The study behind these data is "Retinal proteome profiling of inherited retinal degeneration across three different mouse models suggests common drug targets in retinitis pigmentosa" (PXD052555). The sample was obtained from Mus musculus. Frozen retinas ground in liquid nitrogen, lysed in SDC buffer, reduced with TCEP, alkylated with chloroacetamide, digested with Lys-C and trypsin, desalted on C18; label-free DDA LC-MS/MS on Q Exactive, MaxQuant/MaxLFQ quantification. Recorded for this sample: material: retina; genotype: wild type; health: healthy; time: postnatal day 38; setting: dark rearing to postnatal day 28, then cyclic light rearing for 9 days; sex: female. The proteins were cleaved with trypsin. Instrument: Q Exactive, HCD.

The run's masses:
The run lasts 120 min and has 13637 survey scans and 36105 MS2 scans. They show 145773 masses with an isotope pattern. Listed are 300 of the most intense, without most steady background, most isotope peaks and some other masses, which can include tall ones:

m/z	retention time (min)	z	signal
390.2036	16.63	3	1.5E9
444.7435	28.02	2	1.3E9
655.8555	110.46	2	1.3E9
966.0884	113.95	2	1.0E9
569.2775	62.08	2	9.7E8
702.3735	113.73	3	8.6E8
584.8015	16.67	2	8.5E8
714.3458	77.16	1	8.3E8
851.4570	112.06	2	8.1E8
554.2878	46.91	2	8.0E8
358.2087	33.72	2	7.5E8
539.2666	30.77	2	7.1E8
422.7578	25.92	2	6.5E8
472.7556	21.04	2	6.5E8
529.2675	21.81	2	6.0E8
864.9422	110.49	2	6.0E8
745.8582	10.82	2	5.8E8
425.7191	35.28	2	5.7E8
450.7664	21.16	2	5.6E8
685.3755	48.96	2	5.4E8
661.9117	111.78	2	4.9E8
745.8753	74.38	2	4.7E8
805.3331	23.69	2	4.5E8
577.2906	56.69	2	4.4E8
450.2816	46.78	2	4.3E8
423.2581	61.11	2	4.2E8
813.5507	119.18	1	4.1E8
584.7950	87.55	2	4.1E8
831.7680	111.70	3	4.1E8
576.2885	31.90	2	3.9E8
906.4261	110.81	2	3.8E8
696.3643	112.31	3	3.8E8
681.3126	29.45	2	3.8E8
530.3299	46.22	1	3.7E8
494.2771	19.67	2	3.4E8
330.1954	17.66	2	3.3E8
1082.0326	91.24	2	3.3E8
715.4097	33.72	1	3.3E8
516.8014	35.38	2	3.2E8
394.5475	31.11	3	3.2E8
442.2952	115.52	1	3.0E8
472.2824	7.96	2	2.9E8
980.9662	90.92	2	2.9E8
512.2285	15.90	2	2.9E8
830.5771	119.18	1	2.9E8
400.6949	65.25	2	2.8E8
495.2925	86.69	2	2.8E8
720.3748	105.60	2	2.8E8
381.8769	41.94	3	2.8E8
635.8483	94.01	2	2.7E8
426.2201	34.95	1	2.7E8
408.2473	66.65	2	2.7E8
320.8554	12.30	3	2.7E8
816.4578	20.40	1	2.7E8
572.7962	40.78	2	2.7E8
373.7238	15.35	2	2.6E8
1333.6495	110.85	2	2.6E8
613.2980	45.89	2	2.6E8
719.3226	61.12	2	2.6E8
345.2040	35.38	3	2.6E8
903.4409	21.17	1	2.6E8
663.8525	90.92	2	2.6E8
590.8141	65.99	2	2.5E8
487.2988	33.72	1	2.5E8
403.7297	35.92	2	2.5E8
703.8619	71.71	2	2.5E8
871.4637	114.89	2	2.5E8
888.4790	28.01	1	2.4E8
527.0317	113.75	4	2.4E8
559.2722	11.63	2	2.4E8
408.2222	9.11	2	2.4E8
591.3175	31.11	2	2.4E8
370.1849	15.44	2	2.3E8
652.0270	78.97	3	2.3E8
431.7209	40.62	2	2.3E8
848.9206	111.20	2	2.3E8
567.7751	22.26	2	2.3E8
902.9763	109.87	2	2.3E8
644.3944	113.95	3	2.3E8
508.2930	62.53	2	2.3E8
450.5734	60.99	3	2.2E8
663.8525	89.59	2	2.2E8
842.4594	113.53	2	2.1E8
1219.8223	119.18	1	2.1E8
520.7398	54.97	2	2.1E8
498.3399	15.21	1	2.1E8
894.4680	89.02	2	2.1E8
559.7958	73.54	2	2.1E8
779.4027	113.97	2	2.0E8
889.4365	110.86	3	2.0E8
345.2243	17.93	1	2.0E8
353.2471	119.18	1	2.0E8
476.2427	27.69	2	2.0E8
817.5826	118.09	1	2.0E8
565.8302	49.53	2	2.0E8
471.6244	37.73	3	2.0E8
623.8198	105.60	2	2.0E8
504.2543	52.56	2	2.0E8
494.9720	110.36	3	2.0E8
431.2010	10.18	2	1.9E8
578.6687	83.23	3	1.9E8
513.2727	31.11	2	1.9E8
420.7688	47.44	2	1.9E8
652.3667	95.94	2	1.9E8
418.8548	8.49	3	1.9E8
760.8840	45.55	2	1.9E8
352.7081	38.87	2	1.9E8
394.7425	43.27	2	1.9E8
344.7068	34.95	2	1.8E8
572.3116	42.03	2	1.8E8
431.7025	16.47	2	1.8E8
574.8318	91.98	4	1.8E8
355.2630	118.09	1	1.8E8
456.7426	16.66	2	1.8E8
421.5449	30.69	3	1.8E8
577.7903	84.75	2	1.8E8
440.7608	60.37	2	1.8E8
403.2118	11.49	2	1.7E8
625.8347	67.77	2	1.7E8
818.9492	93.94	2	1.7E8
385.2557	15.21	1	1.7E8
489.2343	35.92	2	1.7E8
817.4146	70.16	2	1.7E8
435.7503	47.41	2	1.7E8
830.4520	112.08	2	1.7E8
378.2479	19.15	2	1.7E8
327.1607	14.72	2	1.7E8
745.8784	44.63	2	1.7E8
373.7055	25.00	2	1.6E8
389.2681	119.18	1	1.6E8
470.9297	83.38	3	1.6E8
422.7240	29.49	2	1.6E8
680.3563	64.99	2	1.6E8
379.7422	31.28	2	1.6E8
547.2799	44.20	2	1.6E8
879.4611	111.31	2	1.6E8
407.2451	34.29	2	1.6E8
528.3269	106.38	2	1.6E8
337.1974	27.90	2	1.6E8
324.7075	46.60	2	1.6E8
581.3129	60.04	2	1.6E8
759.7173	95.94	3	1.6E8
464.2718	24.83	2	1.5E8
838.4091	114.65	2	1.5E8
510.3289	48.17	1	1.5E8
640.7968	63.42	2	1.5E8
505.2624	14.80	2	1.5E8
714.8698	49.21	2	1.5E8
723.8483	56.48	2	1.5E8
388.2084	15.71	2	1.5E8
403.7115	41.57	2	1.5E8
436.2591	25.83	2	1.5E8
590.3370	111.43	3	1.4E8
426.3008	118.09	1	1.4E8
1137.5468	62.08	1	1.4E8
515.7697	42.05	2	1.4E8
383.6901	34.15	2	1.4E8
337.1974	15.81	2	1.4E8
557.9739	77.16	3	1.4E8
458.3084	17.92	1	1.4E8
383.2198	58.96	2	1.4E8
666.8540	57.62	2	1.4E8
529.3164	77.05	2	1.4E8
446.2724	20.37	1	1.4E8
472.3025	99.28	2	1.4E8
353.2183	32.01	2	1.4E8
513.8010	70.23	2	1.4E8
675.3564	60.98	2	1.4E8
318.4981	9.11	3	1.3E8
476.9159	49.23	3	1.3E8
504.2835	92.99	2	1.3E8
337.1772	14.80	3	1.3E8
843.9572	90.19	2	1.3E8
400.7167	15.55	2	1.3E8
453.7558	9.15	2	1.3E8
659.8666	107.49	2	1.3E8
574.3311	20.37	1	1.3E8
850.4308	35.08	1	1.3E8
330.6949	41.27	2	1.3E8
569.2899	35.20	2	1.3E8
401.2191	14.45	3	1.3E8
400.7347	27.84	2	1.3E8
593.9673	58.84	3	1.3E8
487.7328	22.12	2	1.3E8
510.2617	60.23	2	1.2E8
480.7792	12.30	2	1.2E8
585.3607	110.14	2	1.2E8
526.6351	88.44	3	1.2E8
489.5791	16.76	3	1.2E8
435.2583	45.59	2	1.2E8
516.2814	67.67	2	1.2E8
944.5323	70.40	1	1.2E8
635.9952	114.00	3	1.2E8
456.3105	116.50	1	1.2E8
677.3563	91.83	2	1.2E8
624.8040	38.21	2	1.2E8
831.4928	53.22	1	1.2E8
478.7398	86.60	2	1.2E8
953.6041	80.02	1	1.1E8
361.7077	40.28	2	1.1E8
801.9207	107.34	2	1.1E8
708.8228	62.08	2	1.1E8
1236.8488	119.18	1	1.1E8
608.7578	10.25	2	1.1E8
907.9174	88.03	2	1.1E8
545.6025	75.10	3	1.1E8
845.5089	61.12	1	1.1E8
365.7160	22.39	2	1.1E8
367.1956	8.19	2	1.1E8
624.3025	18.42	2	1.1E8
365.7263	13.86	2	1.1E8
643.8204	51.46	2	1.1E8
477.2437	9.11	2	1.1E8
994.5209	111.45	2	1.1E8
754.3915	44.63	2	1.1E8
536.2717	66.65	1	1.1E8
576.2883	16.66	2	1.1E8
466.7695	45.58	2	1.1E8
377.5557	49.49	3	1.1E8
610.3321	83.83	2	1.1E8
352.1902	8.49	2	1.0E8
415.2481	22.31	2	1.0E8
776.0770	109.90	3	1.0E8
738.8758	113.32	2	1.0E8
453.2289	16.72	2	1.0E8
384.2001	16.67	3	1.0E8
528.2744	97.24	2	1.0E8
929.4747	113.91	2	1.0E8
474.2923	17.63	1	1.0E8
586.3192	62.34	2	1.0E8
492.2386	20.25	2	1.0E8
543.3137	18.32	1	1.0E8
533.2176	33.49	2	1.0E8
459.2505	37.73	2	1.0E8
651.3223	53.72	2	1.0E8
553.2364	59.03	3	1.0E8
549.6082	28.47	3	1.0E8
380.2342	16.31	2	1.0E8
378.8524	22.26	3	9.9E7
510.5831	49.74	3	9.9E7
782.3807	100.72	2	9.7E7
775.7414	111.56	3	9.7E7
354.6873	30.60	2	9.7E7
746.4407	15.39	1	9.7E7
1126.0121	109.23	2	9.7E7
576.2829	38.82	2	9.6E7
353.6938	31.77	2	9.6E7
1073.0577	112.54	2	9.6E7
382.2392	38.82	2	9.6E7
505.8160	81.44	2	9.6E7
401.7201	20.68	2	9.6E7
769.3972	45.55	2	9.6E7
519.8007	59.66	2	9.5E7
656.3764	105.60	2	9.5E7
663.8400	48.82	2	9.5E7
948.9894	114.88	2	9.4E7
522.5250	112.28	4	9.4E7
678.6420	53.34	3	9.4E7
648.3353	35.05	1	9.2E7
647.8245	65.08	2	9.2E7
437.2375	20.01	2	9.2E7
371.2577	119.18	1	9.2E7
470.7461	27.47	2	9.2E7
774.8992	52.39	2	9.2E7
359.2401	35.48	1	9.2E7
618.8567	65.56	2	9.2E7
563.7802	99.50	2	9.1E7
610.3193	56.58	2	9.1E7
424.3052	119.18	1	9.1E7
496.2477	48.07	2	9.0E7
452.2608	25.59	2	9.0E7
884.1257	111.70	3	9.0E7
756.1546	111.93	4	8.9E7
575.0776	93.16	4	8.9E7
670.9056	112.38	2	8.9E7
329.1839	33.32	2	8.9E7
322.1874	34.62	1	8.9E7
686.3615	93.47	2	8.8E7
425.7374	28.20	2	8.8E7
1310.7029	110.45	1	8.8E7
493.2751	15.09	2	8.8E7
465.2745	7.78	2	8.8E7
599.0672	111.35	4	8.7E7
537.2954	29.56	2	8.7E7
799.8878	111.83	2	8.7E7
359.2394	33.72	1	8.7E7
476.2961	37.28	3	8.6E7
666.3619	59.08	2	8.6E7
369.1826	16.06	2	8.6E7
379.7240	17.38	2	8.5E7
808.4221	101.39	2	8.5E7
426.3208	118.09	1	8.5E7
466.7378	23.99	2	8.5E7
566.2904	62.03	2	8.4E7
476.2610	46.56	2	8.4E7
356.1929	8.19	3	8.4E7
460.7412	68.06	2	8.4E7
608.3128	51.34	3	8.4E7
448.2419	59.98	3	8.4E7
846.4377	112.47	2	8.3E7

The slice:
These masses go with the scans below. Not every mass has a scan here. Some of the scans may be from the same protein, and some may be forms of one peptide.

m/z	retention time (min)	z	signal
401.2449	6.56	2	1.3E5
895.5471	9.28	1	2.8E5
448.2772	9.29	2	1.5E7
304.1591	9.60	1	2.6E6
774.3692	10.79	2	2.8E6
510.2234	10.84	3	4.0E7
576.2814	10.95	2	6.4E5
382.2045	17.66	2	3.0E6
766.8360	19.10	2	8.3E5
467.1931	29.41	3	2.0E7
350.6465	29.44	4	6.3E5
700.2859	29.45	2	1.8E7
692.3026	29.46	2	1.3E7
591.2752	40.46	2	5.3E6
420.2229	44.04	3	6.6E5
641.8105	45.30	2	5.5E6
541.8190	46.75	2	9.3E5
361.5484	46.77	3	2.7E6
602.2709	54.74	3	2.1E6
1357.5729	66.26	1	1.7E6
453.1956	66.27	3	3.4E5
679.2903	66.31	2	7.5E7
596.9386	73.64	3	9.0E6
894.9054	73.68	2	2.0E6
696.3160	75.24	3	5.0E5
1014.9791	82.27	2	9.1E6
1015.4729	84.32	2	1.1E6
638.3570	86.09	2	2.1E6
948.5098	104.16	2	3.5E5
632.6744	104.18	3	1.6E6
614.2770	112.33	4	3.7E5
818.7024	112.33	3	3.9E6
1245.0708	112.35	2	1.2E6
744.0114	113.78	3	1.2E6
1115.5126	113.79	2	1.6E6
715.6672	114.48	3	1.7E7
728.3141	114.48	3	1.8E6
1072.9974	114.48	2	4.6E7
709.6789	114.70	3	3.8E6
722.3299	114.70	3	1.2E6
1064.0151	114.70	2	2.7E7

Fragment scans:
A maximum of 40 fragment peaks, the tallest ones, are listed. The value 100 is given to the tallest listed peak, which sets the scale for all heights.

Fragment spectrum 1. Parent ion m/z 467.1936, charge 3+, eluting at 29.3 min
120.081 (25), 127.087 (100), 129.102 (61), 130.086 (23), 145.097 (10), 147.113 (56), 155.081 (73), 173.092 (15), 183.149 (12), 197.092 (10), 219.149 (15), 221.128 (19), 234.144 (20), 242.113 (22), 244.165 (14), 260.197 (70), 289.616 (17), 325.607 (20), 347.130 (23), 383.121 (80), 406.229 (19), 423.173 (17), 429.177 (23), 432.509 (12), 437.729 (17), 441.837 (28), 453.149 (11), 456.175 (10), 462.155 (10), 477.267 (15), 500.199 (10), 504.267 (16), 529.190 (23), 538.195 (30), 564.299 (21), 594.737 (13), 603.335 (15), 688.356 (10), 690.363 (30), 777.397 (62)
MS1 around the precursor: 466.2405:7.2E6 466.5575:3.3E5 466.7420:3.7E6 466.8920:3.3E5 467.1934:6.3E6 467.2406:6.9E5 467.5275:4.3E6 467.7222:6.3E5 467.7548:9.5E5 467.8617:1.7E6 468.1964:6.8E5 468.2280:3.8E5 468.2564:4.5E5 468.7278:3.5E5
Peaks accounted for:
147.113,y1 +K
234.144,y2 +S
406.229,y4 +TA
477.267,y5 +A
564.299,y6 +S
538.195,y11²⁺
594.737,y12²⁺ +L
429.177,y13³⁺ +P
129.102,y1-H2O
130.086,y1-NH3
529.190,y11-H2O²⁺
Putative peptide: NPLGDDDASATASK + a calcium ion in place of two protons (+37.947 Da) (site open)
Assignment confidence: strong, 90%
Source protein: Rhodopsin (Rho, P15409)

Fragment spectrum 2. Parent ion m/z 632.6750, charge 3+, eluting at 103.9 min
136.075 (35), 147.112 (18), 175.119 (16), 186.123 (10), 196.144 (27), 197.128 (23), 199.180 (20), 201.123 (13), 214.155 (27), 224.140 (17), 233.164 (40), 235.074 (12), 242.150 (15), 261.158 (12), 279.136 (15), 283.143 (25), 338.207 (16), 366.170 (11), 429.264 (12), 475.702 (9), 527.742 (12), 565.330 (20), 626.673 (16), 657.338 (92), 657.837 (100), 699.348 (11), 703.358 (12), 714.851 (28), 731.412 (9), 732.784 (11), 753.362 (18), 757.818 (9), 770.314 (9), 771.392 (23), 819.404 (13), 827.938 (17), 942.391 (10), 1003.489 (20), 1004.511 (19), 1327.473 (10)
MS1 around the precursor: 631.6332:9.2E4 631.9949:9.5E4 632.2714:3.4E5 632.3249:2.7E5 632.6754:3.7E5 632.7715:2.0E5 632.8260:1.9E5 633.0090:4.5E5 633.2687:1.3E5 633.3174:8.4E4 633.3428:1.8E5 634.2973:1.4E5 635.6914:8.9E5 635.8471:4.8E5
Peaks accounted for:
147.112,y1 +K
429.264,y7²⁺
657.338,y11²⁺
714.851,y12²⁺ +D
771.392,y13²⁺ +I
827.938,y14²⁺ +L
242.150,b2 +QL
224.140,b2-H2O
338.207,b3-NH3
565.330,b5-H2O
753.362,b13-H2O²⁺
214.155,a2
626.673,p-H2O³⁺
657.837,y11²⁺ 13C
Putative peptide: QLLIDPEDDVRDNILK
Assignment confidence: strong, 90%
Source protein: Cadherin-2 (Cdh2, P15116) (or a close relative)

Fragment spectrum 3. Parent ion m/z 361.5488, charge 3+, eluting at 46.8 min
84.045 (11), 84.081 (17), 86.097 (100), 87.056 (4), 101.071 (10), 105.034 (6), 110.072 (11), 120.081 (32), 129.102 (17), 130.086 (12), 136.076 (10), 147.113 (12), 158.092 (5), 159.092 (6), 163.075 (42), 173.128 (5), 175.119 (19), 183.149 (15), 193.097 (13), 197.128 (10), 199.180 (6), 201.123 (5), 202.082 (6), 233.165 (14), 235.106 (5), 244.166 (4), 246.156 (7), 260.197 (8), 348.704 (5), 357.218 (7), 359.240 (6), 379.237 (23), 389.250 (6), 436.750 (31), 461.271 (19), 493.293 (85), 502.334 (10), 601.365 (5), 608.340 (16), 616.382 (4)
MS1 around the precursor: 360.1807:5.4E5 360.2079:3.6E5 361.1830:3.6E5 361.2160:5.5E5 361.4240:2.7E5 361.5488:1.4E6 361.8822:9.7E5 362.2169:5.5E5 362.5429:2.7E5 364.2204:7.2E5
Peaks accounted for:
175.119,y1 +R
246.156,y2 +A
359.240,y3 +I
601.365,y5 +EL
379.237,y6²⁺ +R
436.750,y7²⁺ +D
493.293,y8²⁺ +L
158.092,y1-NH3
183.149,a2
84.045,imm. E-H2O
86.097,imm. L/I
Putative peptide: PLDRELIAR
Assignment confidence: very strong, 99%
Source protein: Cadherin-2 (Cdh2, P15116)

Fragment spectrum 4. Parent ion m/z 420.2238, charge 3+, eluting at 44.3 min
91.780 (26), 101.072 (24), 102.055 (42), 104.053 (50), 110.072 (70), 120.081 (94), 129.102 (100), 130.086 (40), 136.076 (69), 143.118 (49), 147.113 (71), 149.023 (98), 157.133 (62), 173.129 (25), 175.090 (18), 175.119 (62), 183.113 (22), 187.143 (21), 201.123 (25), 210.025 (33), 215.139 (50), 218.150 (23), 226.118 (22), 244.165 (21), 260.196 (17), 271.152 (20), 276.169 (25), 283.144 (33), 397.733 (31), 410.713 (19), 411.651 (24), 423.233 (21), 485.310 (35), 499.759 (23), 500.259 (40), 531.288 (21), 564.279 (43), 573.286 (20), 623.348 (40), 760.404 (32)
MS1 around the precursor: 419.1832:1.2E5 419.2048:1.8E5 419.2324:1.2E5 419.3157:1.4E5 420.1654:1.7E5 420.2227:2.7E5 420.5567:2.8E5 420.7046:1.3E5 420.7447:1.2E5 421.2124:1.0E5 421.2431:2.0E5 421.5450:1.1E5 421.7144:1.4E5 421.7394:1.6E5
Peaks accounted for:
175.119,y1 +R
276.169,y2 +T
423.233,y3 +F
623.348,y5 +SL
760.404,y6 +H
573.286,y9²⁺ +EQQ
499.759,y8-H2O²⁺
500.259,y8-NH3²⁺
564.279,y9-H2O²⁺
215.139,a2
101.072,imm. Q
102.055,imm. E
110.072,imm. H
120.081,imm. F
Putative peptide: LEQQHSLFTR
Assignment confidence: very strong, 99%
Source protein: Sphingomyelin phosphodiesterase 3 (Smpd3, Q9JJY3)

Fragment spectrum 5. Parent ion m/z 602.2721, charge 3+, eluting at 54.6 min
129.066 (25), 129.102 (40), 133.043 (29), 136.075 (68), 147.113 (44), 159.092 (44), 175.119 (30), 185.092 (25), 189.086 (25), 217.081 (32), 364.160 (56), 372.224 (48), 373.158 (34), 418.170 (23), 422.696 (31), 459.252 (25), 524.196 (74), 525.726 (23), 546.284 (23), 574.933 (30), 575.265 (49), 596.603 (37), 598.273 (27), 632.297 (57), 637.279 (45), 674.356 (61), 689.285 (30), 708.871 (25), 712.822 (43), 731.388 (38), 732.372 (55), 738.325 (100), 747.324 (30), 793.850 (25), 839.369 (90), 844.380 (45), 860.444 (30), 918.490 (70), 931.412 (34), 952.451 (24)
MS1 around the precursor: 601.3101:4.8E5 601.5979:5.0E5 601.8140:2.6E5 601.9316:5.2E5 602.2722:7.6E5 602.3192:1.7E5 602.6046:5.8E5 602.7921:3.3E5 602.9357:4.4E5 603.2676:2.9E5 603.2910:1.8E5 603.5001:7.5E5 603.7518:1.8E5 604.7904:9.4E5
Peaks accounted for:
147.113,y1 +K
364.160,y3 +C(+57.02)G
524.196,y4 +C(+57.02)
637.279,y5 +L
738.325,y6 +T
839.369,y7 +T
952.451,y8 +L
546.284,b4
129.102,y1-H2O
689.285,b5-NH3
418.170,b6-H2O²⁺
525.726,b8-NH3²⁺
632.297,b10-H2O²⁺
712.822,b11-NH3²⁺
596.603,p-NH3³⁺
133.043,imm. C(cam)
Putative peptide: QFRNC(+57.02)M(+15.99)LTTLC(+57.02)C(+57.02)GK
Assignment confidence: very strong, 99%
Source protein: Rhodopsin (Rho, P15409)

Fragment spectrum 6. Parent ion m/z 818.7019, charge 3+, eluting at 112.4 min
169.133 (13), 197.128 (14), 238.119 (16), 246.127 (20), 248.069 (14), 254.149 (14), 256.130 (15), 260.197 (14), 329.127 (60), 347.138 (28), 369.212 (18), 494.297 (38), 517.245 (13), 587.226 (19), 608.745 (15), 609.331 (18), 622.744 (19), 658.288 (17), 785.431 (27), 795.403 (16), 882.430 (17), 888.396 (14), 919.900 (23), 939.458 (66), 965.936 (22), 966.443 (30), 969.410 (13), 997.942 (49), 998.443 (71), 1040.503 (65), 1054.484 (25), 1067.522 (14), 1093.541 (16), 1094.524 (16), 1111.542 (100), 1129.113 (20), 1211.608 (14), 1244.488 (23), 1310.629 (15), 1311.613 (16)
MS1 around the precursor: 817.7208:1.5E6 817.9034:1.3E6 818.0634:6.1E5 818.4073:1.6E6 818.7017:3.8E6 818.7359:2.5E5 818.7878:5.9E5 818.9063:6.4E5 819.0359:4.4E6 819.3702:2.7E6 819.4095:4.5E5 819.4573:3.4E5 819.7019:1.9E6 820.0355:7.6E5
Peaks accounted for:
260.197,y2 +LK
494.297,y4 +SF
795.403,y6 +WD
882.430,y7 +S
939.458,y8 +G
1040.503,y9 +T
1111.542,y10 +A
919.900,y17²⁺
997.942,y19²⁺ +GV
1054.484,y20²⁺ +L
347.138,b3 +VSC(+57.02)
517.245,b5 +LG
1244.488,b12
1094.524,y10-NH3
329.127,b3-H2O
248.069,int SC(+57.02)
998.443,y19²⁺ 13C
Putative peptide: VSC(+57.02)LGVTDDGM(+15.99)AVATGSWDSFLK plus a sodium ion in place of a proton (+21.982 Da), site not determined
Assignment confidence: strong, 90%
Source protein: Guanine nucleotide-binding protein G(I)/G(S)/G(T) subunit beta-1 (Gnb1, P62874) (or a close relative)

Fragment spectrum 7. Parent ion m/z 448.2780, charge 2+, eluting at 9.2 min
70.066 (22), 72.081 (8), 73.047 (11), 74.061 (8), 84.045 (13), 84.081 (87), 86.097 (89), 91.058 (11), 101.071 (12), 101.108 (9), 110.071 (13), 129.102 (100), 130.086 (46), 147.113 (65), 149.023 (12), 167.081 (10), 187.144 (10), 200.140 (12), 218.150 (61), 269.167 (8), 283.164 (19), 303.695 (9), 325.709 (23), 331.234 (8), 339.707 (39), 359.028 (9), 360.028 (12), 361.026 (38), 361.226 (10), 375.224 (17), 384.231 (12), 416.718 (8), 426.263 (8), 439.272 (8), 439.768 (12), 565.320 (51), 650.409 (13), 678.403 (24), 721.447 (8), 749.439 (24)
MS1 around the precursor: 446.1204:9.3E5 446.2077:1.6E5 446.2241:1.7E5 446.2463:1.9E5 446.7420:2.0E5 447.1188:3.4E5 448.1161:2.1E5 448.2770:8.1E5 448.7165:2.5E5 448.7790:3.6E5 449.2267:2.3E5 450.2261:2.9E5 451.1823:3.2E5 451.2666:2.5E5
Peaks accounted for:
147.113,y1 +K
218.150,y2 +A
331.234,y3 +L
565.320,b5
283.164,b5²⁺
678.403,b6 +L
339.707,b6²⁺
749.439,b7 +A
375.224,b7²⁺
129.102,y1-H2O
130.086,y1-NH3
200.140,y2-H2O
74.061,a1
187.144,a2
650.409,a6
721.447,a7
439.272,p-H2O²⁺
439.768,p-NH3²⁺
84.081,imm. K-NH3
86.097,imm. L/I
101.108,imm. K
110.071,imm. H
Putative peptide: TLRGHLAK
Assignment confidence: strong, 90%
Source protein: Guanine nucleotide-binding protein G(I)/G(S)/G(T) subunit beta-1 (Gnb1, P62874) (or a close relative)

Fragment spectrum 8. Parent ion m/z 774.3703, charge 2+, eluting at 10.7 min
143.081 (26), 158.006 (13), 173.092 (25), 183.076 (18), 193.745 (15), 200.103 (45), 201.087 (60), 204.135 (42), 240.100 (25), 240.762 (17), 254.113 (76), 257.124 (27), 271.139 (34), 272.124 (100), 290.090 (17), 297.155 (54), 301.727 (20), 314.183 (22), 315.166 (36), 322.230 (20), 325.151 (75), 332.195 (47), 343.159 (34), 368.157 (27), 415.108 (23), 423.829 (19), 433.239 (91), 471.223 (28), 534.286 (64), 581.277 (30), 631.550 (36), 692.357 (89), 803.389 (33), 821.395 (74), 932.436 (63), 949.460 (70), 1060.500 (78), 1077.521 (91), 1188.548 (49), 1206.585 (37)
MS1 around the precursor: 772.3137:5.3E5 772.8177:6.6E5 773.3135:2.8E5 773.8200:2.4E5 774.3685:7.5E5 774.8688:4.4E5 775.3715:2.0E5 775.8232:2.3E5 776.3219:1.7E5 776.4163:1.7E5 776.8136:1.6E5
Peaks accounted for: none
Putative peptide: no peptide assigned

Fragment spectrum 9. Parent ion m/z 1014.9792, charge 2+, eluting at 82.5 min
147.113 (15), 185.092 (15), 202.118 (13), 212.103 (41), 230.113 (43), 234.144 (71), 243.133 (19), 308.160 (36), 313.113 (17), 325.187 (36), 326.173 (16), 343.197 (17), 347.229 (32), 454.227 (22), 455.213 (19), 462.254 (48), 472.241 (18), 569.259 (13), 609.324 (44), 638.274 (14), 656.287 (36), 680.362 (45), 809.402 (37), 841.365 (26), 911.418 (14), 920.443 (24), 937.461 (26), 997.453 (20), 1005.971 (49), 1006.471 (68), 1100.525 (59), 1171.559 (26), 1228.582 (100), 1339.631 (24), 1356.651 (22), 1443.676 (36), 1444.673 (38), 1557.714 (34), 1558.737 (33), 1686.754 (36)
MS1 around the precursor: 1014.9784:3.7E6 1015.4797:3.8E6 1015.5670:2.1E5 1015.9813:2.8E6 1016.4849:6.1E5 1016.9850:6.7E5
Peaks accounted for:
147.113,y1 +K
234.144,y2 +S
347.229,y3 +I
462.254,y4 +D
609.324,y5 +F
680.362,y6 +A
809.402,y7 +E
937.461,y8 +Q
1100.525,y9 +Y
1171.559,y10 +A
1228.582,y11 +G
1356.651,y12 +Q
1443.676,y13 +S
1557.714,y14 +N
1686.754,y15 +E
230.113,b2 +QT
343.197,b3 +I
472.241,b4 +E
212.103,b2-H2O
325.187,b3-H2O
326.173,b3-NH3
454.227,b4-H2O
455.213,b4-NH3
569.259,b5-NH3
656.287,b6-NH3
841.365,b8-NH3
911.418,b9-H2O
202.118,a2
1005.971,p-H2O²⁺
1006.471,p-NH3²⁺
243.133,int IE
1444.673,y13 13C
Putative peptide: QTIENSQGAYQEAFDISK
Assignment confidence: very strong, 99%
Source protein: 14-3-3 protein theta (Ywhaq, P68254)

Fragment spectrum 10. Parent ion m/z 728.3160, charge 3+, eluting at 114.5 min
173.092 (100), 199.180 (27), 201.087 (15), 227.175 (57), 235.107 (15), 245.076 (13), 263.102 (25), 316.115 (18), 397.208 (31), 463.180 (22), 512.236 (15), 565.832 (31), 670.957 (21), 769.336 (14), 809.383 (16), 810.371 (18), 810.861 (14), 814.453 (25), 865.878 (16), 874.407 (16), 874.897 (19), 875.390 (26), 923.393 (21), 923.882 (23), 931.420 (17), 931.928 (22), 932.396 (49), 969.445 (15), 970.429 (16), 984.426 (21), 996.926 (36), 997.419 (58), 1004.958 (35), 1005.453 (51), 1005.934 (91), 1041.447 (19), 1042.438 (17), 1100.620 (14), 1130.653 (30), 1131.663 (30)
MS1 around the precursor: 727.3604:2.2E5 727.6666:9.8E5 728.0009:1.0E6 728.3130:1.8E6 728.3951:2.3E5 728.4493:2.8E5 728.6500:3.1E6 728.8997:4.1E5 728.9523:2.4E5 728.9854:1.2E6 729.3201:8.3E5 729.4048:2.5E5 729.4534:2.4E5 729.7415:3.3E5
Peaks accounted for:
397.208,y3 +SYK
512.236,y4 +D
969.445,y8
810.371,y14²⁺
932.396,y16²⁺ +DE
1005.934,y17²⁺ +F
670.957,y17³⁺
1041.447,y18²⁺ +A
173.092,b2 +TA
865.878,y15-H2O²⁺
923.393,y16-H2O²⁺
923.882,y16-NH3²⁺
996.926,y17-H2O²⁺
997.419,y17-NH3²⁺
201.087,int EA
235.107,int FD-CO
245.076,int DE
263.102,int FD
316.115,int DEA
463.180,int AFDE
Putative peptide: TAFDEAIAELDTLNEDSYK with a calcium ion in place of two protons (+37.947 Da) (unlocalised)
Assignment confidence: weak, 40%
Source protein: 14-3-3 protein theta (Ywhaq, P68254), if the peptide is right

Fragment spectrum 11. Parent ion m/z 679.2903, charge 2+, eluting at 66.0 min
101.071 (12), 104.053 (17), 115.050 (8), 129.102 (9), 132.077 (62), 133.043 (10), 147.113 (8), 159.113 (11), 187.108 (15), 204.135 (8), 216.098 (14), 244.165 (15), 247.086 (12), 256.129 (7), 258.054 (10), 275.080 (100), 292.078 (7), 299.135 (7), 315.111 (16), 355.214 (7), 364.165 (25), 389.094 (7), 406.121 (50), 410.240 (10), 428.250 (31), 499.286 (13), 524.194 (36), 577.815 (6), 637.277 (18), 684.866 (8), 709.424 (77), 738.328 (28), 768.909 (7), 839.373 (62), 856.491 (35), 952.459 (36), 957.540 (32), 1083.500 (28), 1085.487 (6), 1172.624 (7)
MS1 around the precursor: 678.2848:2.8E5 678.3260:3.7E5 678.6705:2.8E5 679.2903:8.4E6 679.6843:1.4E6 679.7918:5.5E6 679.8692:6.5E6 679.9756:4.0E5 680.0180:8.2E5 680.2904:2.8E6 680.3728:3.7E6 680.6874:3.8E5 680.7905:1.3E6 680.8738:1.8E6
Against scan 5, this peptide measures about 447.23 Da lighter. Shared peaks include scan 5's y1, y3, y4, y5, y6, y7 and y8.
Peaks accounted for:
147.113,y1 +K
204.135,y2 +G
364.165,y3 +C(+57.02)
524.194,y4 +C(+57.02)
637.277,y5 +L
738.328,y6 +T
839.373,y7 +T
952.459,y8 +L
1083.500,y9 +M
275.080,b2 +NC(+57.02)
406.121,b3 +M
129.102,y1-H2O
187.108,y2-NH3
258.054,b2-NH3
389.094,b3-NH3
247.086,a2
292.078,int C(+57.02)M
104.053,imm. M
133.043,imm. C(cam)
Putative peptide: NC(+57.02)MLTTLC(+57.02)C(+57.02)GK
Assignment confidence: very strong, 99%
Source protein: Rhodopsin (Rho, P15409)
Probably co-isolated: VSSQTFPLAPSPK, 2+, precursor 679.87. Ions: y2 244.165, y4 428.250, y5 499.286, y7 709.424, y8 856.491, y9 957.540, y11 1172.624

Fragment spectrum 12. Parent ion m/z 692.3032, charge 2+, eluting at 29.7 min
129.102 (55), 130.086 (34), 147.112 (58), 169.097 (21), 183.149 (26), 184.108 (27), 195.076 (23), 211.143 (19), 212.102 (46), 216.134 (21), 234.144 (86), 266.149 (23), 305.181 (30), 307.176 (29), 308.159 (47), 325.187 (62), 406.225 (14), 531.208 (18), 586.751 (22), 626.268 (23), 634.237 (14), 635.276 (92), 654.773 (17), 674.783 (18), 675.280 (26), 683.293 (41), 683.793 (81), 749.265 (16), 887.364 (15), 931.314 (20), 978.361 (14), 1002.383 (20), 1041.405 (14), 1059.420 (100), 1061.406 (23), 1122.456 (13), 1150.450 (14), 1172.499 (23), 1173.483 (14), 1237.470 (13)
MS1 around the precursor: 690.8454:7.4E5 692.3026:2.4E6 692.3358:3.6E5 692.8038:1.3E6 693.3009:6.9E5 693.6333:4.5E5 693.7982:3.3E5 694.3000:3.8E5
Relative to scan 1, the neutral mass is about 15.97 Da lighter. The peaks in common include that scan's y1, y2 and y4. Shifted by that mass, divided by the ion's charge: that scan's y12²⁺ to 586.751.
Peaks accounted for:
147.112,y1 +K
234.144,y2 +S
305.181,y3 +A
406.225,y4 +T
887.364,y9
1002.383,y10 +D
1059.420,y11 +G
1172.499,y12 +L
586.751,y12²⁺
635.276,y13²⁺ +P
212.102,b2 +NP
325.187,b3 +L
634.237,b6 +GDD(+21.98)
749.265,b7 +D
978.361,b10 +ASA
1150.450,b12 +TA
1237.470,b13 +S
129.102,y1-H2O
130.086,y1-NH3
216.134,y2-H2O
1041.405,y11-H2O
626.268,y13-H2O²⁺
195.076,b2-NH3
307.176,b3-H2O
308.159,b3-NH3
1061.406,b11-H2O
184.108,a2
1122.456,a12
683.293,p-H2O²⁺
683.793,p-NH3²⁺
183.149,int PL-CO
211.143,int PL
Putative peptide: NPLGDDDASATASK and a sodium ion in place of a proton (+21.982 Da), position not fixed by the fragments
Assignment confidence: strong, 90%
Source protein: Rhodopsin (Rho, P15409)

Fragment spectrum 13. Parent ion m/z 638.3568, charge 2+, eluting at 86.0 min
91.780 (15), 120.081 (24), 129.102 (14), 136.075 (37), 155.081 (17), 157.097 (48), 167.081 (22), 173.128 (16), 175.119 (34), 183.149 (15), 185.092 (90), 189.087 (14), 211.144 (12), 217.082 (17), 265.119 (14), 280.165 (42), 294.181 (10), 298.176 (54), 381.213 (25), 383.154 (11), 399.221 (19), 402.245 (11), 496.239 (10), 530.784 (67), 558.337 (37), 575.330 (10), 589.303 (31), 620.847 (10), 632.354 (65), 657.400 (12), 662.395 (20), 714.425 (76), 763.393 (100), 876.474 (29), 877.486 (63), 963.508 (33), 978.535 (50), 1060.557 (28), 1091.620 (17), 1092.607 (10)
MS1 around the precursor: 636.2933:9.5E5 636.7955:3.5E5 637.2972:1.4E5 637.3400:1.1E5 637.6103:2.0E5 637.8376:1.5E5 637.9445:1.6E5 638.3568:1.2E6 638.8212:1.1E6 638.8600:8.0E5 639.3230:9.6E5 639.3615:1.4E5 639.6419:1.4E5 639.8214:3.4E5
Peaks accounted for:
175.119,y1 +R
402.245,y3 +LN
558.337,y5 +GV
657.400,y6 +V
714.425,y7 +G
877.486,y8 +Y
978.535,y9 +T
1091.620,y10 +L
185.092,b2 +SP
298.176,b3 +L
399.221,b4 +T
167.081,b2-H2O
280.165,b3-H2O
381.213,b4-H2O
157.097,a2
183.149,int PL-CO
211.144,int PL
265.119,int TY
136.075,imm. Y
Putative peptide: SPLTYGVGVLNR
Assignment confidence: very strong, 99%
Source protein: Heat shock 70 kDa protein 12A (Hspa12a, Q8K0U4) (or a close relative)
Probably co-isolated: TDPSIMGGMIVR, 2+, precursor 638.82. Ions: b2 217.082, y5 575.330, y6 632.354, y7 763.393, y8 876.474, y9 963.508, y10 1060.557

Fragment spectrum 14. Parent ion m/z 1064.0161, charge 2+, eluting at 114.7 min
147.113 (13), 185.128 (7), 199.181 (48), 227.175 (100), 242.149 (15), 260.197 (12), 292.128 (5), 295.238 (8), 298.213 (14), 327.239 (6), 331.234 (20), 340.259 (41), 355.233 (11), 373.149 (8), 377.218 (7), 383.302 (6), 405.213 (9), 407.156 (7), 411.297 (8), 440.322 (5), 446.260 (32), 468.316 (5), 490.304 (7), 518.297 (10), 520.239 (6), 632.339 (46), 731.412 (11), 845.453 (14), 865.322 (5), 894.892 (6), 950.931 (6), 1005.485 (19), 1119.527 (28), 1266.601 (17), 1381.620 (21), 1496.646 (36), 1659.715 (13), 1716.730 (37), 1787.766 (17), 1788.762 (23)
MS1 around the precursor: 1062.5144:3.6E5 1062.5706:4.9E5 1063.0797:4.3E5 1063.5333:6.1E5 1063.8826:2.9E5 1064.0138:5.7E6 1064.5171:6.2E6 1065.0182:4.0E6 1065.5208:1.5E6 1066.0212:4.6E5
Peaks accounted for:
147.113,y1 +K
260.197,y2 +L
331.234,y3 +A
446.260,y4 +D
632.339,y5 +W
731.412,y6 +V
845.453,y7 +N
1005.485,y8 +C(+57.02)
1119.527,y9 +N
1266.601,y10 +F
1381.620,y11 +D
1496.646,y12 +D
1659.715,y13 +Y
1716.730,y14 +G
1787.766,y15 +A
950.931,y16²⁺ +L
227.175,b2 +LL
340.259,b3 +L
411.297,b4 +A
468.316,b5 +G
199.181,a2
383.302,a4
440.322,a5
185.128,int LA
242.149,int LAG
292.128,int AGY
298.213,int LLA
355.233,int LLAG
373.149,int WDA
405.213,int LAGY
407.156,int AGYD
1788.762,y15 13C
Putative peptide: LLLAGYDDFNC(+57.02)NVWDALK
Assignment confidence: very strong, 99%
Source protein: Guanine nucleotide-binding protein G(I)/G(S)/G(T) subunit beta-1 (Gnb1, P62874)

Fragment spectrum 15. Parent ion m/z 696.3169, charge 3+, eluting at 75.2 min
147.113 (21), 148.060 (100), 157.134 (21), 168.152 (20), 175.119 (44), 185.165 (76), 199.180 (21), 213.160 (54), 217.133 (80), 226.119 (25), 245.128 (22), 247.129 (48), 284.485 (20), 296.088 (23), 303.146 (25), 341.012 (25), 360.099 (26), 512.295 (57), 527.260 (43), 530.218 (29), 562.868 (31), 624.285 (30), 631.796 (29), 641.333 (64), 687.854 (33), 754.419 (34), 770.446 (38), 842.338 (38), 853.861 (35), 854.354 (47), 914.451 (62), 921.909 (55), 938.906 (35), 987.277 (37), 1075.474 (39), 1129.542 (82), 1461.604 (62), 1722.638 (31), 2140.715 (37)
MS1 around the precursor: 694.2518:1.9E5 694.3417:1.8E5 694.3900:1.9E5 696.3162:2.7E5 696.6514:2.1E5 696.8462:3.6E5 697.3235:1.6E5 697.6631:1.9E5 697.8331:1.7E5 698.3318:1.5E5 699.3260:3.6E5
Peaks accounted for:
175.119,y1 +R
512.295,y4 +THV
641.333,y5 +E
754.419,y6 +L
914.451,y7 +C(+57.02)
1461.604,y11
921.909,y15²⁺
245.128,b2 +PF
527.260,b5 +GPQ
217.133,a2
Putative peptide: PFGPQVEEEC(+57.02)C(+57.02)LETHVR
Assignment confidence: very strong, 99%
Source protein: Protein-arginine deiminase type-2 (Padi2, Q08642)

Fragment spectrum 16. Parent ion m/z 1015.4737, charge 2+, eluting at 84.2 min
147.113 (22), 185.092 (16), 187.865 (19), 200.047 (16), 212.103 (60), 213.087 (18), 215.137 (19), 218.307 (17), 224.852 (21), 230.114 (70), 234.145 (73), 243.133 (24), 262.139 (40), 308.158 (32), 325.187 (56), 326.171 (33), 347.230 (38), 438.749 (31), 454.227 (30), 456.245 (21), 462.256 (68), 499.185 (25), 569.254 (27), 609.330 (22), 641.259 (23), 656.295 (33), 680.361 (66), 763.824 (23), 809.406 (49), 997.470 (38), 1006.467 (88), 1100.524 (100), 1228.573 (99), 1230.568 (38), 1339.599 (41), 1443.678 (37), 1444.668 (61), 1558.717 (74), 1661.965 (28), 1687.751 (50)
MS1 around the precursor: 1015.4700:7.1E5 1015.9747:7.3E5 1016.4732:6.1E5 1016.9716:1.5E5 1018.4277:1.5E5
Relative to scan 9, the neutral mass is about 0.99 Da heavier. Shared peaks include that scan's y3, y4, y5, y6, y7, y9, y11 and y13. Shifted by that mass: that scan's y14 to 1558.717, y15 to 1687.751.
Peaks accounted for:
147.113,y1 +K
234.145,y2 +S
347.230,y3 +I
462.256,y4 +D
609.330,y5 +F
680.361,y6 +A
809.406,y7 +E
1100.524,y9 +YQ
1228.573,y11 +GA
1443.678,y13 +SQ
1558.717,y14 +N(+0.98)
1687.751,y15 +E
230.114,b2 +QT
212.103,b2-H2O
213.087,b2-NH3
325.187,b3-H2O
326.171,b3-NH3
454.227,b4-H2O
569.254,b5-H2O
656.295,b6-H2O
1006.467,p-H2O²⁺
215.137,int TI
243.133,int IE
Putative peptide: QTIEN(+0.98)SQGAYQEAFDISK
Assignment confidence: strong, 90%
Other candidates: QTIENSQ(+0.98)GAYQEAFDISK (very weak, 5%)
Localization is not certain.
Source protein: 14-3-3 protein theta (Ywhaq, P68254)

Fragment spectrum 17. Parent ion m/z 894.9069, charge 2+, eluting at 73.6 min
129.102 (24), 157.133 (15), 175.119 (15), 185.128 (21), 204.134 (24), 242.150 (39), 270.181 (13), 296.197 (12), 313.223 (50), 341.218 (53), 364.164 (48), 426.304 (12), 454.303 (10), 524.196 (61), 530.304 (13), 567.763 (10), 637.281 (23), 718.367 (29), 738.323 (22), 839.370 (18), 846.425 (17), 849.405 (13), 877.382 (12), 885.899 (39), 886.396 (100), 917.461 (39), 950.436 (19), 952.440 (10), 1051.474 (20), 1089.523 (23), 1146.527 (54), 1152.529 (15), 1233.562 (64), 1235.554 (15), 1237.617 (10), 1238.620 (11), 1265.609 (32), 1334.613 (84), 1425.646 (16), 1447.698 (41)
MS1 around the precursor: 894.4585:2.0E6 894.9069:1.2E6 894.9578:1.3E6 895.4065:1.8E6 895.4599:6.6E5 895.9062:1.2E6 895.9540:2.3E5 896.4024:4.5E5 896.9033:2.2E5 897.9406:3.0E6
Relative to scan 5, this peptide measures about 16.00 Da lighter. The peaks in common include that scan's y3, y4, y5, y6 and y7.
Peaks accounted for:
204.134,y2 +GK
364.164,y3 +C(+57.02)
524.196,y4 +C(+57.02)
637.281,y5 +L
738.323,y6 +T
839.370,y7 +T
950.436,b7
1051.474,b8 +T
1152.529,b9 +T
1265.609,b10 +L
1425.646,b11 +C(+57.02)
129.102,y1-H2O
567.763,b9-H2O²⁺
1237.617,a10
885.899,p-H2O²⁺
886.396,p-NH3²⁺
1238.620,a10 13C
Putative peptide: QFRNC(+57.02)MLTTLC(+57.02)C(+57.02)GK
Assignment confidence: very strong, 99%
Source protein: Rhodopsin (Rho, P15409)
Probably co-isolated: AIGVLTSGGDAQGMNAAVR, 2+, precursor 894.46. Ions: y1 175.119, b2 185.128, b3 242.150, b4 341.218, b5 454.303, y5 530.304, y7 718.367, y8 846.425, y9 917.461, y12 1146.527, y13 1233.562, y14 1334.613, y15 1447.698

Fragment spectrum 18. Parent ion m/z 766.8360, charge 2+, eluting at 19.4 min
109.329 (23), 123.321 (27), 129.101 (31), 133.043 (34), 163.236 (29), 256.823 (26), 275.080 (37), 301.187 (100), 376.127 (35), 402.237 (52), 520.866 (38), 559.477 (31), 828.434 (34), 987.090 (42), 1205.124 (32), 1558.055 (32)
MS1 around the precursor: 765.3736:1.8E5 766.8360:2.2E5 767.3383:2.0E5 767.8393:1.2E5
Peaks accounted for:
301.187,y3 +PGK
402.237,y4 +T
275.080,b2 +C(+57.02)N
376.127,b3 +T
129.101,y1-H2O
133.043,a1
Putative peptide: C(+57.02)NTGSEGPEAQTPGK
Assignment confidence: strong, 90%
Source protein: Membrane-associated phosphatidylinositol transfer protein 1 (Pitpnm1, O35954)

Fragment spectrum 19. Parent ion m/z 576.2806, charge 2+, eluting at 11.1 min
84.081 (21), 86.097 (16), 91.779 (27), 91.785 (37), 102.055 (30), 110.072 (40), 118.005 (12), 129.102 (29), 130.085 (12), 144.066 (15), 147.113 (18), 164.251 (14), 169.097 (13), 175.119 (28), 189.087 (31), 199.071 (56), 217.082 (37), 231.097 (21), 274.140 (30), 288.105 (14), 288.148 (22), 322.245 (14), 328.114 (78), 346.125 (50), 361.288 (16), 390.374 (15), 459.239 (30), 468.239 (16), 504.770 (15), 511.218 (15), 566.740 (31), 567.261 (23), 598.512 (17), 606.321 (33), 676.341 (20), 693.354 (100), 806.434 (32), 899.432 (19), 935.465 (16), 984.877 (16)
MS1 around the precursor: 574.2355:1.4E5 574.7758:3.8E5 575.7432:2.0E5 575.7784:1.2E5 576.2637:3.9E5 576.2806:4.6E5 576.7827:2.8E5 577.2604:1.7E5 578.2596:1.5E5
Peaks accounted for:
147.113,y1 +K
606.321,y5
693.354,y6 +S
806.434,y7 +I
468.239,y8²⁺ +E
217.082,b2 +DT
346.125,b3 +E
129.102,y1-H2O
130.085,y1-NH3
459.239,y8-H2O²⁺
199.071,b2-H2O
328.114,b3-H2O
189.087,a2
231.097,int TE
84.081,imm. K-NH3
86.097,imm. L/I
102.055,imm. E
Putative peptide: DTEISSTRDK
Assignment confidence: very strong, 99%
Source protein: Sarcolemmal membrane-associated protein (Slmap, Q3URD3)

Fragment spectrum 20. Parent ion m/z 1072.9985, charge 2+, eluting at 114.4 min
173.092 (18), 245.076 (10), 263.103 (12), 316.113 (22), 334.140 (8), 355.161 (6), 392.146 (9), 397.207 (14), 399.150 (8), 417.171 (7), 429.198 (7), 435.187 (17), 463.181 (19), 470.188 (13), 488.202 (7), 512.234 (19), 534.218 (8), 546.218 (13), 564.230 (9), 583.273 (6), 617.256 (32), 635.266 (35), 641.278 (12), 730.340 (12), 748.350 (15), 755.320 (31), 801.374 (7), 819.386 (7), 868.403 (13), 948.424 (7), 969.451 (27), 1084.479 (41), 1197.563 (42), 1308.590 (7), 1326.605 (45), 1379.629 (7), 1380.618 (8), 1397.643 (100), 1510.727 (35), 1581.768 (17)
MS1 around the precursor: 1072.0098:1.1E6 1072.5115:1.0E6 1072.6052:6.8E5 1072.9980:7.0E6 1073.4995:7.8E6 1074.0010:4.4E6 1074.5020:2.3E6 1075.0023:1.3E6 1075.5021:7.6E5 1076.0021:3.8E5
Peaks accounted for:
397.207,y3 +SYK
512.234,y4 +D
641.278,y5 +E
755.320,y6 +N
868.403,y7 +L
969.451,y8 +T
1084.479,y9 +D
1197.563,y10 +L
1326.605,y11 +E
1397.643,y12 +A
1510.727,y13 +I
1581.768,y14 +A
173.092,b2 +TA
435.187,b4 +FD
564.230,b5 +E
635.266,b6 +A
748.350,b7 +I
819.386,b8 +A
948.424,b9 +E
1308.590,y11-H2O
1379.629,y12-H2O
1380.618,y12-NH3
546.218,b5-H2O
617.256,b6-H2O
730.340,b7-H2O
801.374,b8-H2O
245.076,int DE
263.103,int FD
316.113,int DEA
334.140,int AFD
392.146,int FDE
429.198,int DEAI
463.181,int AFDE
Putative peptide: TAFDEAIAELDTLNEDSYK
Assignment confidence: very strong, 99%
Source protein: 14-3-3 protein theta (Ywhaq, P68254)

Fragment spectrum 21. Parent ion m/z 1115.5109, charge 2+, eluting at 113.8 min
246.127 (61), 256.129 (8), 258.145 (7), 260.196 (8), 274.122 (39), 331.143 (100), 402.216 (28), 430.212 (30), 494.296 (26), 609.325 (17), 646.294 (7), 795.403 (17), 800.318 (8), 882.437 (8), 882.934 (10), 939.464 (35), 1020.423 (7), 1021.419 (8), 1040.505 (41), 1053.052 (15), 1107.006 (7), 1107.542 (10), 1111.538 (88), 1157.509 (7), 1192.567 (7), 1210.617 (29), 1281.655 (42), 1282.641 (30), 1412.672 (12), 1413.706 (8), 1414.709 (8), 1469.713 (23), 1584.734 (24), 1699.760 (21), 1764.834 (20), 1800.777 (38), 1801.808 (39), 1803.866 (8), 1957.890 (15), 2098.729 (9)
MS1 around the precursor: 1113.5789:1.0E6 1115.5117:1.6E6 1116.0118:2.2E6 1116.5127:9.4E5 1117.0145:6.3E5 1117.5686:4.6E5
Compared with scan 6, the neutral mass is about 224.08 Da lighter. Shared peaks include scan 6's y2, y4, y6, y7, y8, y9 and y10. Moved by the same mass: that scan's b12 to 1020.423 (b10 here).
Peaks accounted for:
260.196,y2 +LK
494.296,y4 +SF
609.325,y5 +D
795.403,y6 +W
882.437,y7 +S
939.464,y8 +G
1040.505,y9 +T
1111.538,y10 +A
1210.617,y11 +V
1281.655,y12 +A
1412.672,y13 +M
1469.713,y14 +G
1584.734,y15 +D
1699.760,y16 +D
274.122,b2 +C(+57.02)L
331.143,b3 +G
430.212,b4 +V
646.294,b6 +TD
1020.423,b10
800.318,b8-H2O
246.127,a2
402.216,a4
1107.006,p-NH3²⁺
258.145,int GVT
1021.419,b10 13C
Putative peptide: C(+57.02)LGVTDDGMAVATGSWDSFLK
Assignment confidence: very strong, 99%
Source protein: Guanine nucleotide-binding protein G(I)/G(S)/G(T) subunit beta-1 (Gnb1, P62874) (or a close relative)

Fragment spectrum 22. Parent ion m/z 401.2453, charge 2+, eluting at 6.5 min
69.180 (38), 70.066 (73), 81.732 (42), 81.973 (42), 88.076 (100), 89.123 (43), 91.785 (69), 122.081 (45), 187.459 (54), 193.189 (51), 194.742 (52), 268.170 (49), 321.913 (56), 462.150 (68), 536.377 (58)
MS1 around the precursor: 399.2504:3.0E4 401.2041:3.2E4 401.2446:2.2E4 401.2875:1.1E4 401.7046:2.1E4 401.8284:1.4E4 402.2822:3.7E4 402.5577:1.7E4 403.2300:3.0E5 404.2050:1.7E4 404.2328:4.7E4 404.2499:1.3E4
Peaks accounted for:
268.170,b3 +VPA
70.066,imm. P
Putative peptide: VPASKATK
Assignment confidence: weak, 60%
Source protein: Probable helicase senataxin (Setx, A2AKX3), if the peptide is right

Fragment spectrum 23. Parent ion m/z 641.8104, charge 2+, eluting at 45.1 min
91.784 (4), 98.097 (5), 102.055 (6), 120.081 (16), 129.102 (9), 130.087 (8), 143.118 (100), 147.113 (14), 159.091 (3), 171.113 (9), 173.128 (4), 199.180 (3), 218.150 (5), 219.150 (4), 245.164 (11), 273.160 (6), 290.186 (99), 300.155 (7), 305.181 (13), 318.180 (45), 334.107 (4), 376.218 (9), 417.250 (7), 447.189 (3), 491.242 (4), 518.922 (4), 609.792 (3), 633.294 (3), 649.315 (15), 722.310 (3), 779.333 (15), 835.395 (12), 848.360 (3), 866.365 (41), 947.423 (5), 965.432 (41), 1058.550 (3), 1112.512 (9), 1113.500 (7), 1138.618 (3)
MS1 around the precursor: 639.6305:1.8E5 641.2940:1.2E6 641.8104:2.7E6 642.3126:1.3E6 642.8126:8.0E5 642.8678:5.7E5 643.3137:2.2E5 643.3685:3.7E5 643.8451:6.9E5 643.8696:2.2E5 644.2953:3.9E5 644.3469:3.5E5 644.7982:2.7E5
Peaks accounted for:
147.113,y1 +K
218.150,y2 +A
305.181,y3 +S
376.218,y4 +A
491.242,y5 +D
722.310,y7 +AC(+57.02)
779.333,y8 +G
866.365,y9 +S
965.432,y10 +V
1112.512,y11 +F
171.113,b1 +(+57.02)-L
318.180,b2 +F
417.250,b3 +V
129.102,y1-H2O
130.087,y1-NH3
848.360,y9-H2O
947.423,y10-H2O
143.118,a1
290.186,a2
633.294,p-NH3²⁺
120.081,imm. F
Putative peptide: (+57.02)-LFVSGAC(+57.02)DASAK
Assignment confidence: moderate, 80%
Source protein: Guanine nucleotide-binding protein G(I)/G(S)/G(T) subunit beta-1 (Gnb1, P62874), if the peptide is right

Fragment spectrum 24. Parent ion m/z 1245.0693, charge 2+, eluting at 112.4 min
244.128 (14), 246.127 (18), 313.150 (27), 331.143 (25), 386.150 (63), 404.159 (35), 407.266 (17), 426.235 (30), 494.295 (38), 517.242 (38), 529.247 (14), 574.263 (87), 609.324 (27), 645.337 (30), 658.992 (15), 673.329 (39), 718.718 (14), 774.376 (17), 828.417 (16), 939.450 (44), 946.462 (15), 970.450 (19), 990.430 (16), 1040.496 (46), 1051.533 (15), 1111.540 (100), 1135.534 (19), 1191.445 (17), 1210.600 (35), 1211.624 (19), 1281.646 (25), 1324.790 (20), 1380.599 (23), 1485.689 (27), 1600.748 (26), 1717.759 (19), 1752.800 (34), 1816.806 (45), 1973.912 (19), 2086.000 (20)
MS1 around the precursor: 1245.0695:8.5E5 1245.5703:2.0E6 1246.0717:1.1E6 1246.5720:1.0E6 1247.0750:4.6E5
Compared with scan 6, the neutral mass is about 35.04 Da heavier. The peaks in common include that scan's y4, y8, y9 and y10.
Peaks accounted for:
407.266,y3 +FLK
494.295,y4 +S
609.324,y5 +D
939.450,y8 +GSW
1040.496,y9 +T
1111.540,y10 +A
1210.600,y11 +V
1281.646,y12 +A
1485.689,y14 +GM(+15.99)
1600.748,y15 +D
1816.806,y17 +TD
2086.000,y20 +LGV
244.128,b2 +(+57.02)-VS
404.159,b3 +C(+57.02)
517.242,b4 +L
574.263,b5 +G
673.329,b6 +V
774.376,b7 +T
1752.800,y17-CH4SO
386.150,b3-H2O
645.337,a6
331.143,int C(+57.02)LG
Putative peptide: (+57.02)-VSC(+57.02)LGVTDDGM(+15.99)AVATGSWDSFLK
Assignment confidence: moderate, 75%
Source protein: Guanine nucleotide-binding protein G(I)/G(S)/G(T) subunit beta-1 (Gnb1, P62874) (or a close relative), if the peptide is right

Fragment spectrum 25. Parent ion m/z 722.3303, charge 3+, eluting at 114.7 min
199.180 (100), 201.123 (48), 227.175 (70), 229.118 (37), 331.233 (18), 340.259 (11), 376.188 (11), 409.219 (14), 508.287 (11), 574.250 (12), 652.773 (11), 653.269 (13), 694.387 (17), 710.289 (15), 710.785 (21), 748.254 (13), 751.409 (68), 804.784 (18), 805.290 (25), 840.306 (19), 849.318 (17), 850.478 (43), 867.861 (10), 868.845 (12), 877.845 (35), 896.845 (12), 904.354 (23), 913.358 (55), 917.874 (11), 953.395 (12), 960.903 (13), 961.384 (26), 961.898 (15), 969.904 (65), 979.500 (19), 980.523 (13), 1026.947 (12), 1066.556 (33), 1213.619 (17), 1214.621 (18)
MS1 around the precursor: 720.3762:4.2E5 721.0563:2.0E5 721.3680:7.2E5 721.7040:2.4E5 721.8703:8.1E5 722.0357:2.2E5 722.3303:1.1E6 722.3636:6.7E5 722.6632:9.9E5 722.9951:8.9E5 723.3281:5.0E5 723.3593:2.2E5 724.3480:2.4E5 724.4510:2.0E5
Peaks accounted for:
331.233,y3 +ALK
710.289,y11²⁺
877.845,y14²⁺ +GYD
913.358,y15²⁺ +A
969.904,y16²⁺ +L
227.175,b2 +LL
340.259,b3 +L
868.845,y14-H2O²⁺
904.354,y15-H2O²⁺
960.903,y16-H2O²⁺
961.384,y16-NH3²⁺
199.180,a2
710.785,y11²⁺ 13C
Putative peptide: LLLAGYDDFNC(+57.02)NVWDALK and a potassium ion in place of a proton (+37.956 Da), position not fixed by the fragments
Assignment confidence: weak, 40%
Source protein: Guanine nucleotide-binding protein G(I)/G(S)/G(T) subunit beta-1 (Gnb1, P62874), if the peptide is right

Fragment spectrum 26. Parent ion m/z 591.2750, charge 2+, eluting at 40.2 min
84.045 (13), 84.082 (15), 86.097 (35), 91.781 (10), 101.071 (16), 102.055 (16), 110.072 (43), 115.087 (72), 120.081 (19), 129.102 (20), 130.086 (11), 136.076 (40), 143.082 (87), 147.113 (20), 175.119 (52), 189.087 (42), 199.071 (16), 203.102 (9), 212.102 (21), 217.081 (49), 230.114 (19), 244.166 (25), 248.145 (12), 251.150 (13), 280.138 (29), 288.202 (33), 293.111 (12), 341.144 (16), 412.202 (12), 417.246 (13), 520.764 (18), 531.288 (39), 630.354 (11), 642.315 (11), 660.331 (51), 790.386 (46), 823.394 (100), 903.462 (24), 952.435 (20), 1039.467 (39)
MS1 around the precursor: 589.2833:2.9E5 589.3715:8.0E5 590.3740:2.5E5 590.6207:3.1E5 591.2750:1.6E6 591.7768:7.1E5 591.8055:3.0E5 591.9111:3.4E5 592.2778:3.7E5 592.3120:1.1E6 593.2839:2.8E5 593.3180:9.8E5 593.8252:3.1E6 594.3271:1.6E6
Peaks accounted for:
175.119,y1 +R
288.202,y2 +I
417.246,y3 +E
531.288,y4 +N
660.331,y5 +E
823.394,y6 +Y
412.202,y6²⁺
952.435,y7 +E
1039.467,y8 +S
143.082,b2 +AA
230.114,b3 +S
642.315,y5-H2O
212.102,b3-H2O
341.144,b4-H2O
115.087,a2
189.087,int SE-CO
199.071,int SE-H2O
217.081,int SE
293.111,int EY
84.045,imm. E-H2O
86.097,imm. L/I
102.055,imm. E
136.076,imm. Y
Putative peptide: AASEYENEIR
Assignment confidence: very strong, 99%
Source protein: Sarcolemmal membrane-associated protein (Slmap, Q3URD3)

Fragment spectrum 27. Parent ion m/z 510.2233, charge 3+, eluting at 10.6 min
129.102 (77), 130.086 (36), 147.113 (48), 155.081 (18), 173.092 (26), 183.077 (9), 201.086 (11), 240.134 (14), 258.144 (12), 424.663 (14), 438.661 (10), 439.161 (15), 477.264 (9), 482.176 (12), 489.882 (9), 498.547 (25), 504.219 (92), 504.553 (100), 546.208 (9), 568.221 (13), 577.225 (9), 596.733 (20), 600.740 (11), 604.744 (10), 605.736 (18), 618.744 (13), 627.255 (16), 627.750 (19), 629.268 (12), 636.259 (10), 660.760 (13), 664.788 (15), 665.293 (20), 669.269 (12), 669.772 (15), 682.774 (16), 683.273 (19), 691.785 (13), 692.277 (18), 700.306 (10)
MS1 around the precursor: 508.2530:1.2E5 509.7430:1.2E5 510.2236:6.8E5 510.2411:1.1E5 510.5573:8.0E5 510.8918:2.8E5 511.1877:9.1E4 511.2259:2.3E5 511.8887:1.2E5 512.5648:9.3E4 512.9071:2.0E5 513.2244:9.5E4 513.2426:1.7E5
Peaks accounted for:
147.113,y1 +K
477.264,y4 +TTQ
629.268,y11²⁺
664.788,y12²⁺ +A
700.306,y13²⁺ +A
201.086,b2 +EA
129.102,y1-H2O
130.086,y1-NH3
258.144,y2-NH3
183.077,b2-H2O
173.092,a2
504.219,p-H2O³⁺
504.553,p-H2O³⁺ 13C
665.293,y12²⁺ 13C
Putative peptide: EAAAQQQESATTQK, carrying a calcium ion in place of two protons (+37.947 Da) at an undetermined site
Assignment confidence: weak, 40%
Source protein: Rhodopsin (Rho, P15409), if the peptide is right

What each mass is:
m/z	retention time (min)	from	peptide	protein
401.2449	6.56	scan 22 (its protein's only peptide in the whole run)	VPASKATK (uncertain)	Setx, if the peptide is right (rests on one peptide)
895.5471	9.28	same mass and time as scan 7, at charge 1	TLRGHLAK	Gnb1 (or a close relative)
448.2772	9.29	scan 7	TLRGHLAK	Gnb1 (or a close relative)
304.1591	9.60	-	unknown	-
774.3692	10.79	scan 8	unknown	-
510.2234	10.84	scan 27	EAAAQQQESATTQK + a calcium ion in place of two protons (+37.947 Da) (site open) (only a guess)	Rho, if the peptide is right
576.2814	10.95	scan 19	DTEISSTRDK	Slmap
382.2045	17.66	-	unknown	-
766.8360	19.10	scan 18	C(+57.02)NTGSEGPEAQTPGK	Pitpnm1
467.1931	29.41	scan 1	NPLGDDDASATASK plus a calcium ion in place of two protons (+37.947 Da), site not determined	Rho
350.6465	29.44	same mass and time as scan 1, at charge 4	NPLGDDDASATASK with a calcium ion in place of two protons (+37.947 Da) (unlocalised)	Rho
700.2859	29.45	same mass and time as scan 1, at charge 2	NPLGDDDASATASK plus a calcium ion in place of two protons (+37.947 Da), site not determined	Rho
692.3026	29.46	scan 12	NPLGDDDASATASK plus a sodium ion in place of a proton (+21.982 Da), site not determined	Rho
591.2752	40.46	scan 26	AASEYENEIR	Slmap
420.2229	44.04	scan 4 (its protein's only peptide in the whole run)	LEQQHSLFTR	Smpd3 (rests on one peptide)
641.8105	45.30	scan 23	(+57.02)-LFVSGAC(+57.02)DASAK (uncertain)	Gnb1, if the peptide is right
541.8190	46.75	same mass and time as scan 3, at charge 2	PLDRELIAR	Cdh2
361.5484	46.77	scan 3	PLDRELIAR	Cdh2
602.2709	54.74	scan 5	QFRNC(+57.02)M(+15.99)LTTLC(+57.02)C(+57.02)GK	Rho
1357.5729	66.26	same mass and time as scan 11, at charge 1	NC(+57.02)MLTTLC(+57.02)C(+57.02)GK	Rho
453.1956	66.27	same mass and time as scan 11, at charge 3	NC(+57.02)MLTTLC(+57.02)C(+57.02)GK	Rho
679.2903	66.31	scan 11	NC(+57.02)MLTTLC(+57.02)C(+57.02)GK	Rho
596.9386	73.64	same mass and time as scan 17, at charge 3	QFRNC(+57.02)MLTTLC(+57.02)C(+57.02)GK	Rho
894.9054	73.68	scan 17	QFRNC(+57.02)MLTTLC(+57.02)C(+57.02)GK	Rho
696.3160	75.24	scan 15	PFGPQVEEEC(+57.02)C(+57.02)LETHVR	Padi2
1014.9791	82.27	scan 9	QTIENSQGAYQEAFDISK	Ywhaq
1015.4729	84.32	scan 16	QTIEN(+0.98)SQGAYQEAFDISK (site uncertain)	Ywhaq
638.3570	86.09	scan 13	SPLTYGVGVLNR	Hspa12a (or a close relative)
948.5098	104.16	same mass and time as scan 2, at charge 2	QLLIDPEDDVRDNILK	Cdh2 (or a close relative)
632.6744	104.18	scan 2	QLLIDPEDDVRDNILK	Cdh2 (or a close relative)
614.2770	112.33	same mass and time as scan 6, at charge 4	VSC(+57.02)LGVTDDGM(+15.99)AVATGSWDSFLK, carrying a sodium ion in place of a proton (+21.982 Da) at an undetermined site	Gnb1 (or a close relative)
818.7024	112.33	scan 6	VSC(+57.02)LGVTDDGM(+15.99)AVATGSWDSFLK + a sodium ion in place of a proton (+21.982 Da) (site open)	Gnb1 (or a close relative)
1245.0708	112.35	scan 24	(+57.02)-VSC(+57.02)LGVTDDGM(+15.99)AVATGSWDSFLK (uncertain)	Gnb1 (or a close relative), if the peptide is right
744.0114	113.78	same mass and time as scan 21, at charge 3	C(+57.02)LGVTDDGMAVATGSWDSFLK	Gnb1 (or a close relative)
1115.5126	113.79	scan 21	C(+57.02)LGVTDDGMAVATGSWDSFLK	Gnb1 (or a close relative)
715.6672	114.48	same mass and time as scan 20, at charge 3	TAFDEAIAELDTLNEDSYK	Ywhaq
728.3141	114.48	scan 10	TAFDEAIAELDTLNEDSYK + a calcium ion in place of two protons (+37.947 Da) (site open) (only a guess)	Ywhaq, if the peptide is right
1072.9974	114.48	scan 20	TAFDEAIAELDTLNEDSYK	Ywhaq
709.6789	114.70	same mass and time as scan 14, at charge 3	LLLAGYDDFNC(+57.02)NVWDALK	Gnb1
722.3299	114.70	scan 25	LLLAGYDDFNC(+57.02)NVWDALK with a potassium ion in place of a proton (+37.956 Da) (unlocalised) (only a guess)	Gnb1, if the peptide is right
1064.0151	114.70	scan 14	LLLAGYDDFNC(+57.02)NVWDALK	Gnb1

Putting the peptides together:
- Scans 1, 5, 11, 12 and 17: 3 peptides of Rhodopsin (Rho, P15409). These scans cover residues 312-339 of its 348 residues. Scan 27 may belong here too.
- Scans 2 and 3: 2 peptides of Cadherin-2 (Cdh2, P15116). These scans cover residues 224-232 and 757-772 of its 906 residues. 1 of the peptides could also come from a close relative.
- Scans 6, 7, 14 and 21: 4 peptides of Guanine nucleotide-binding protein G(I)/G(S)/G(T) subunit beta-1 (Gnb1, P62874). These scans cover residues 50-57, 284-301 and 315-337 of its 340 residues. 3 of the peptides could also come from a close relative. Scans 23, 24 and 25 may belong here too.
- Scans 9, 16 and 20: 2 peptides of 14-3-3 protein theta (Ywhaq, P68254). These scans cover residues 140-157 and 194-212 of its 245 residues. Scan 10 may belong here too.
- Scans 19 and 26: 2 peptides of Sarcolemmal membrane-associated protein (Slmap, Q3URD3). These scans cover residues 584-593 and 639-648 of its 845 residues.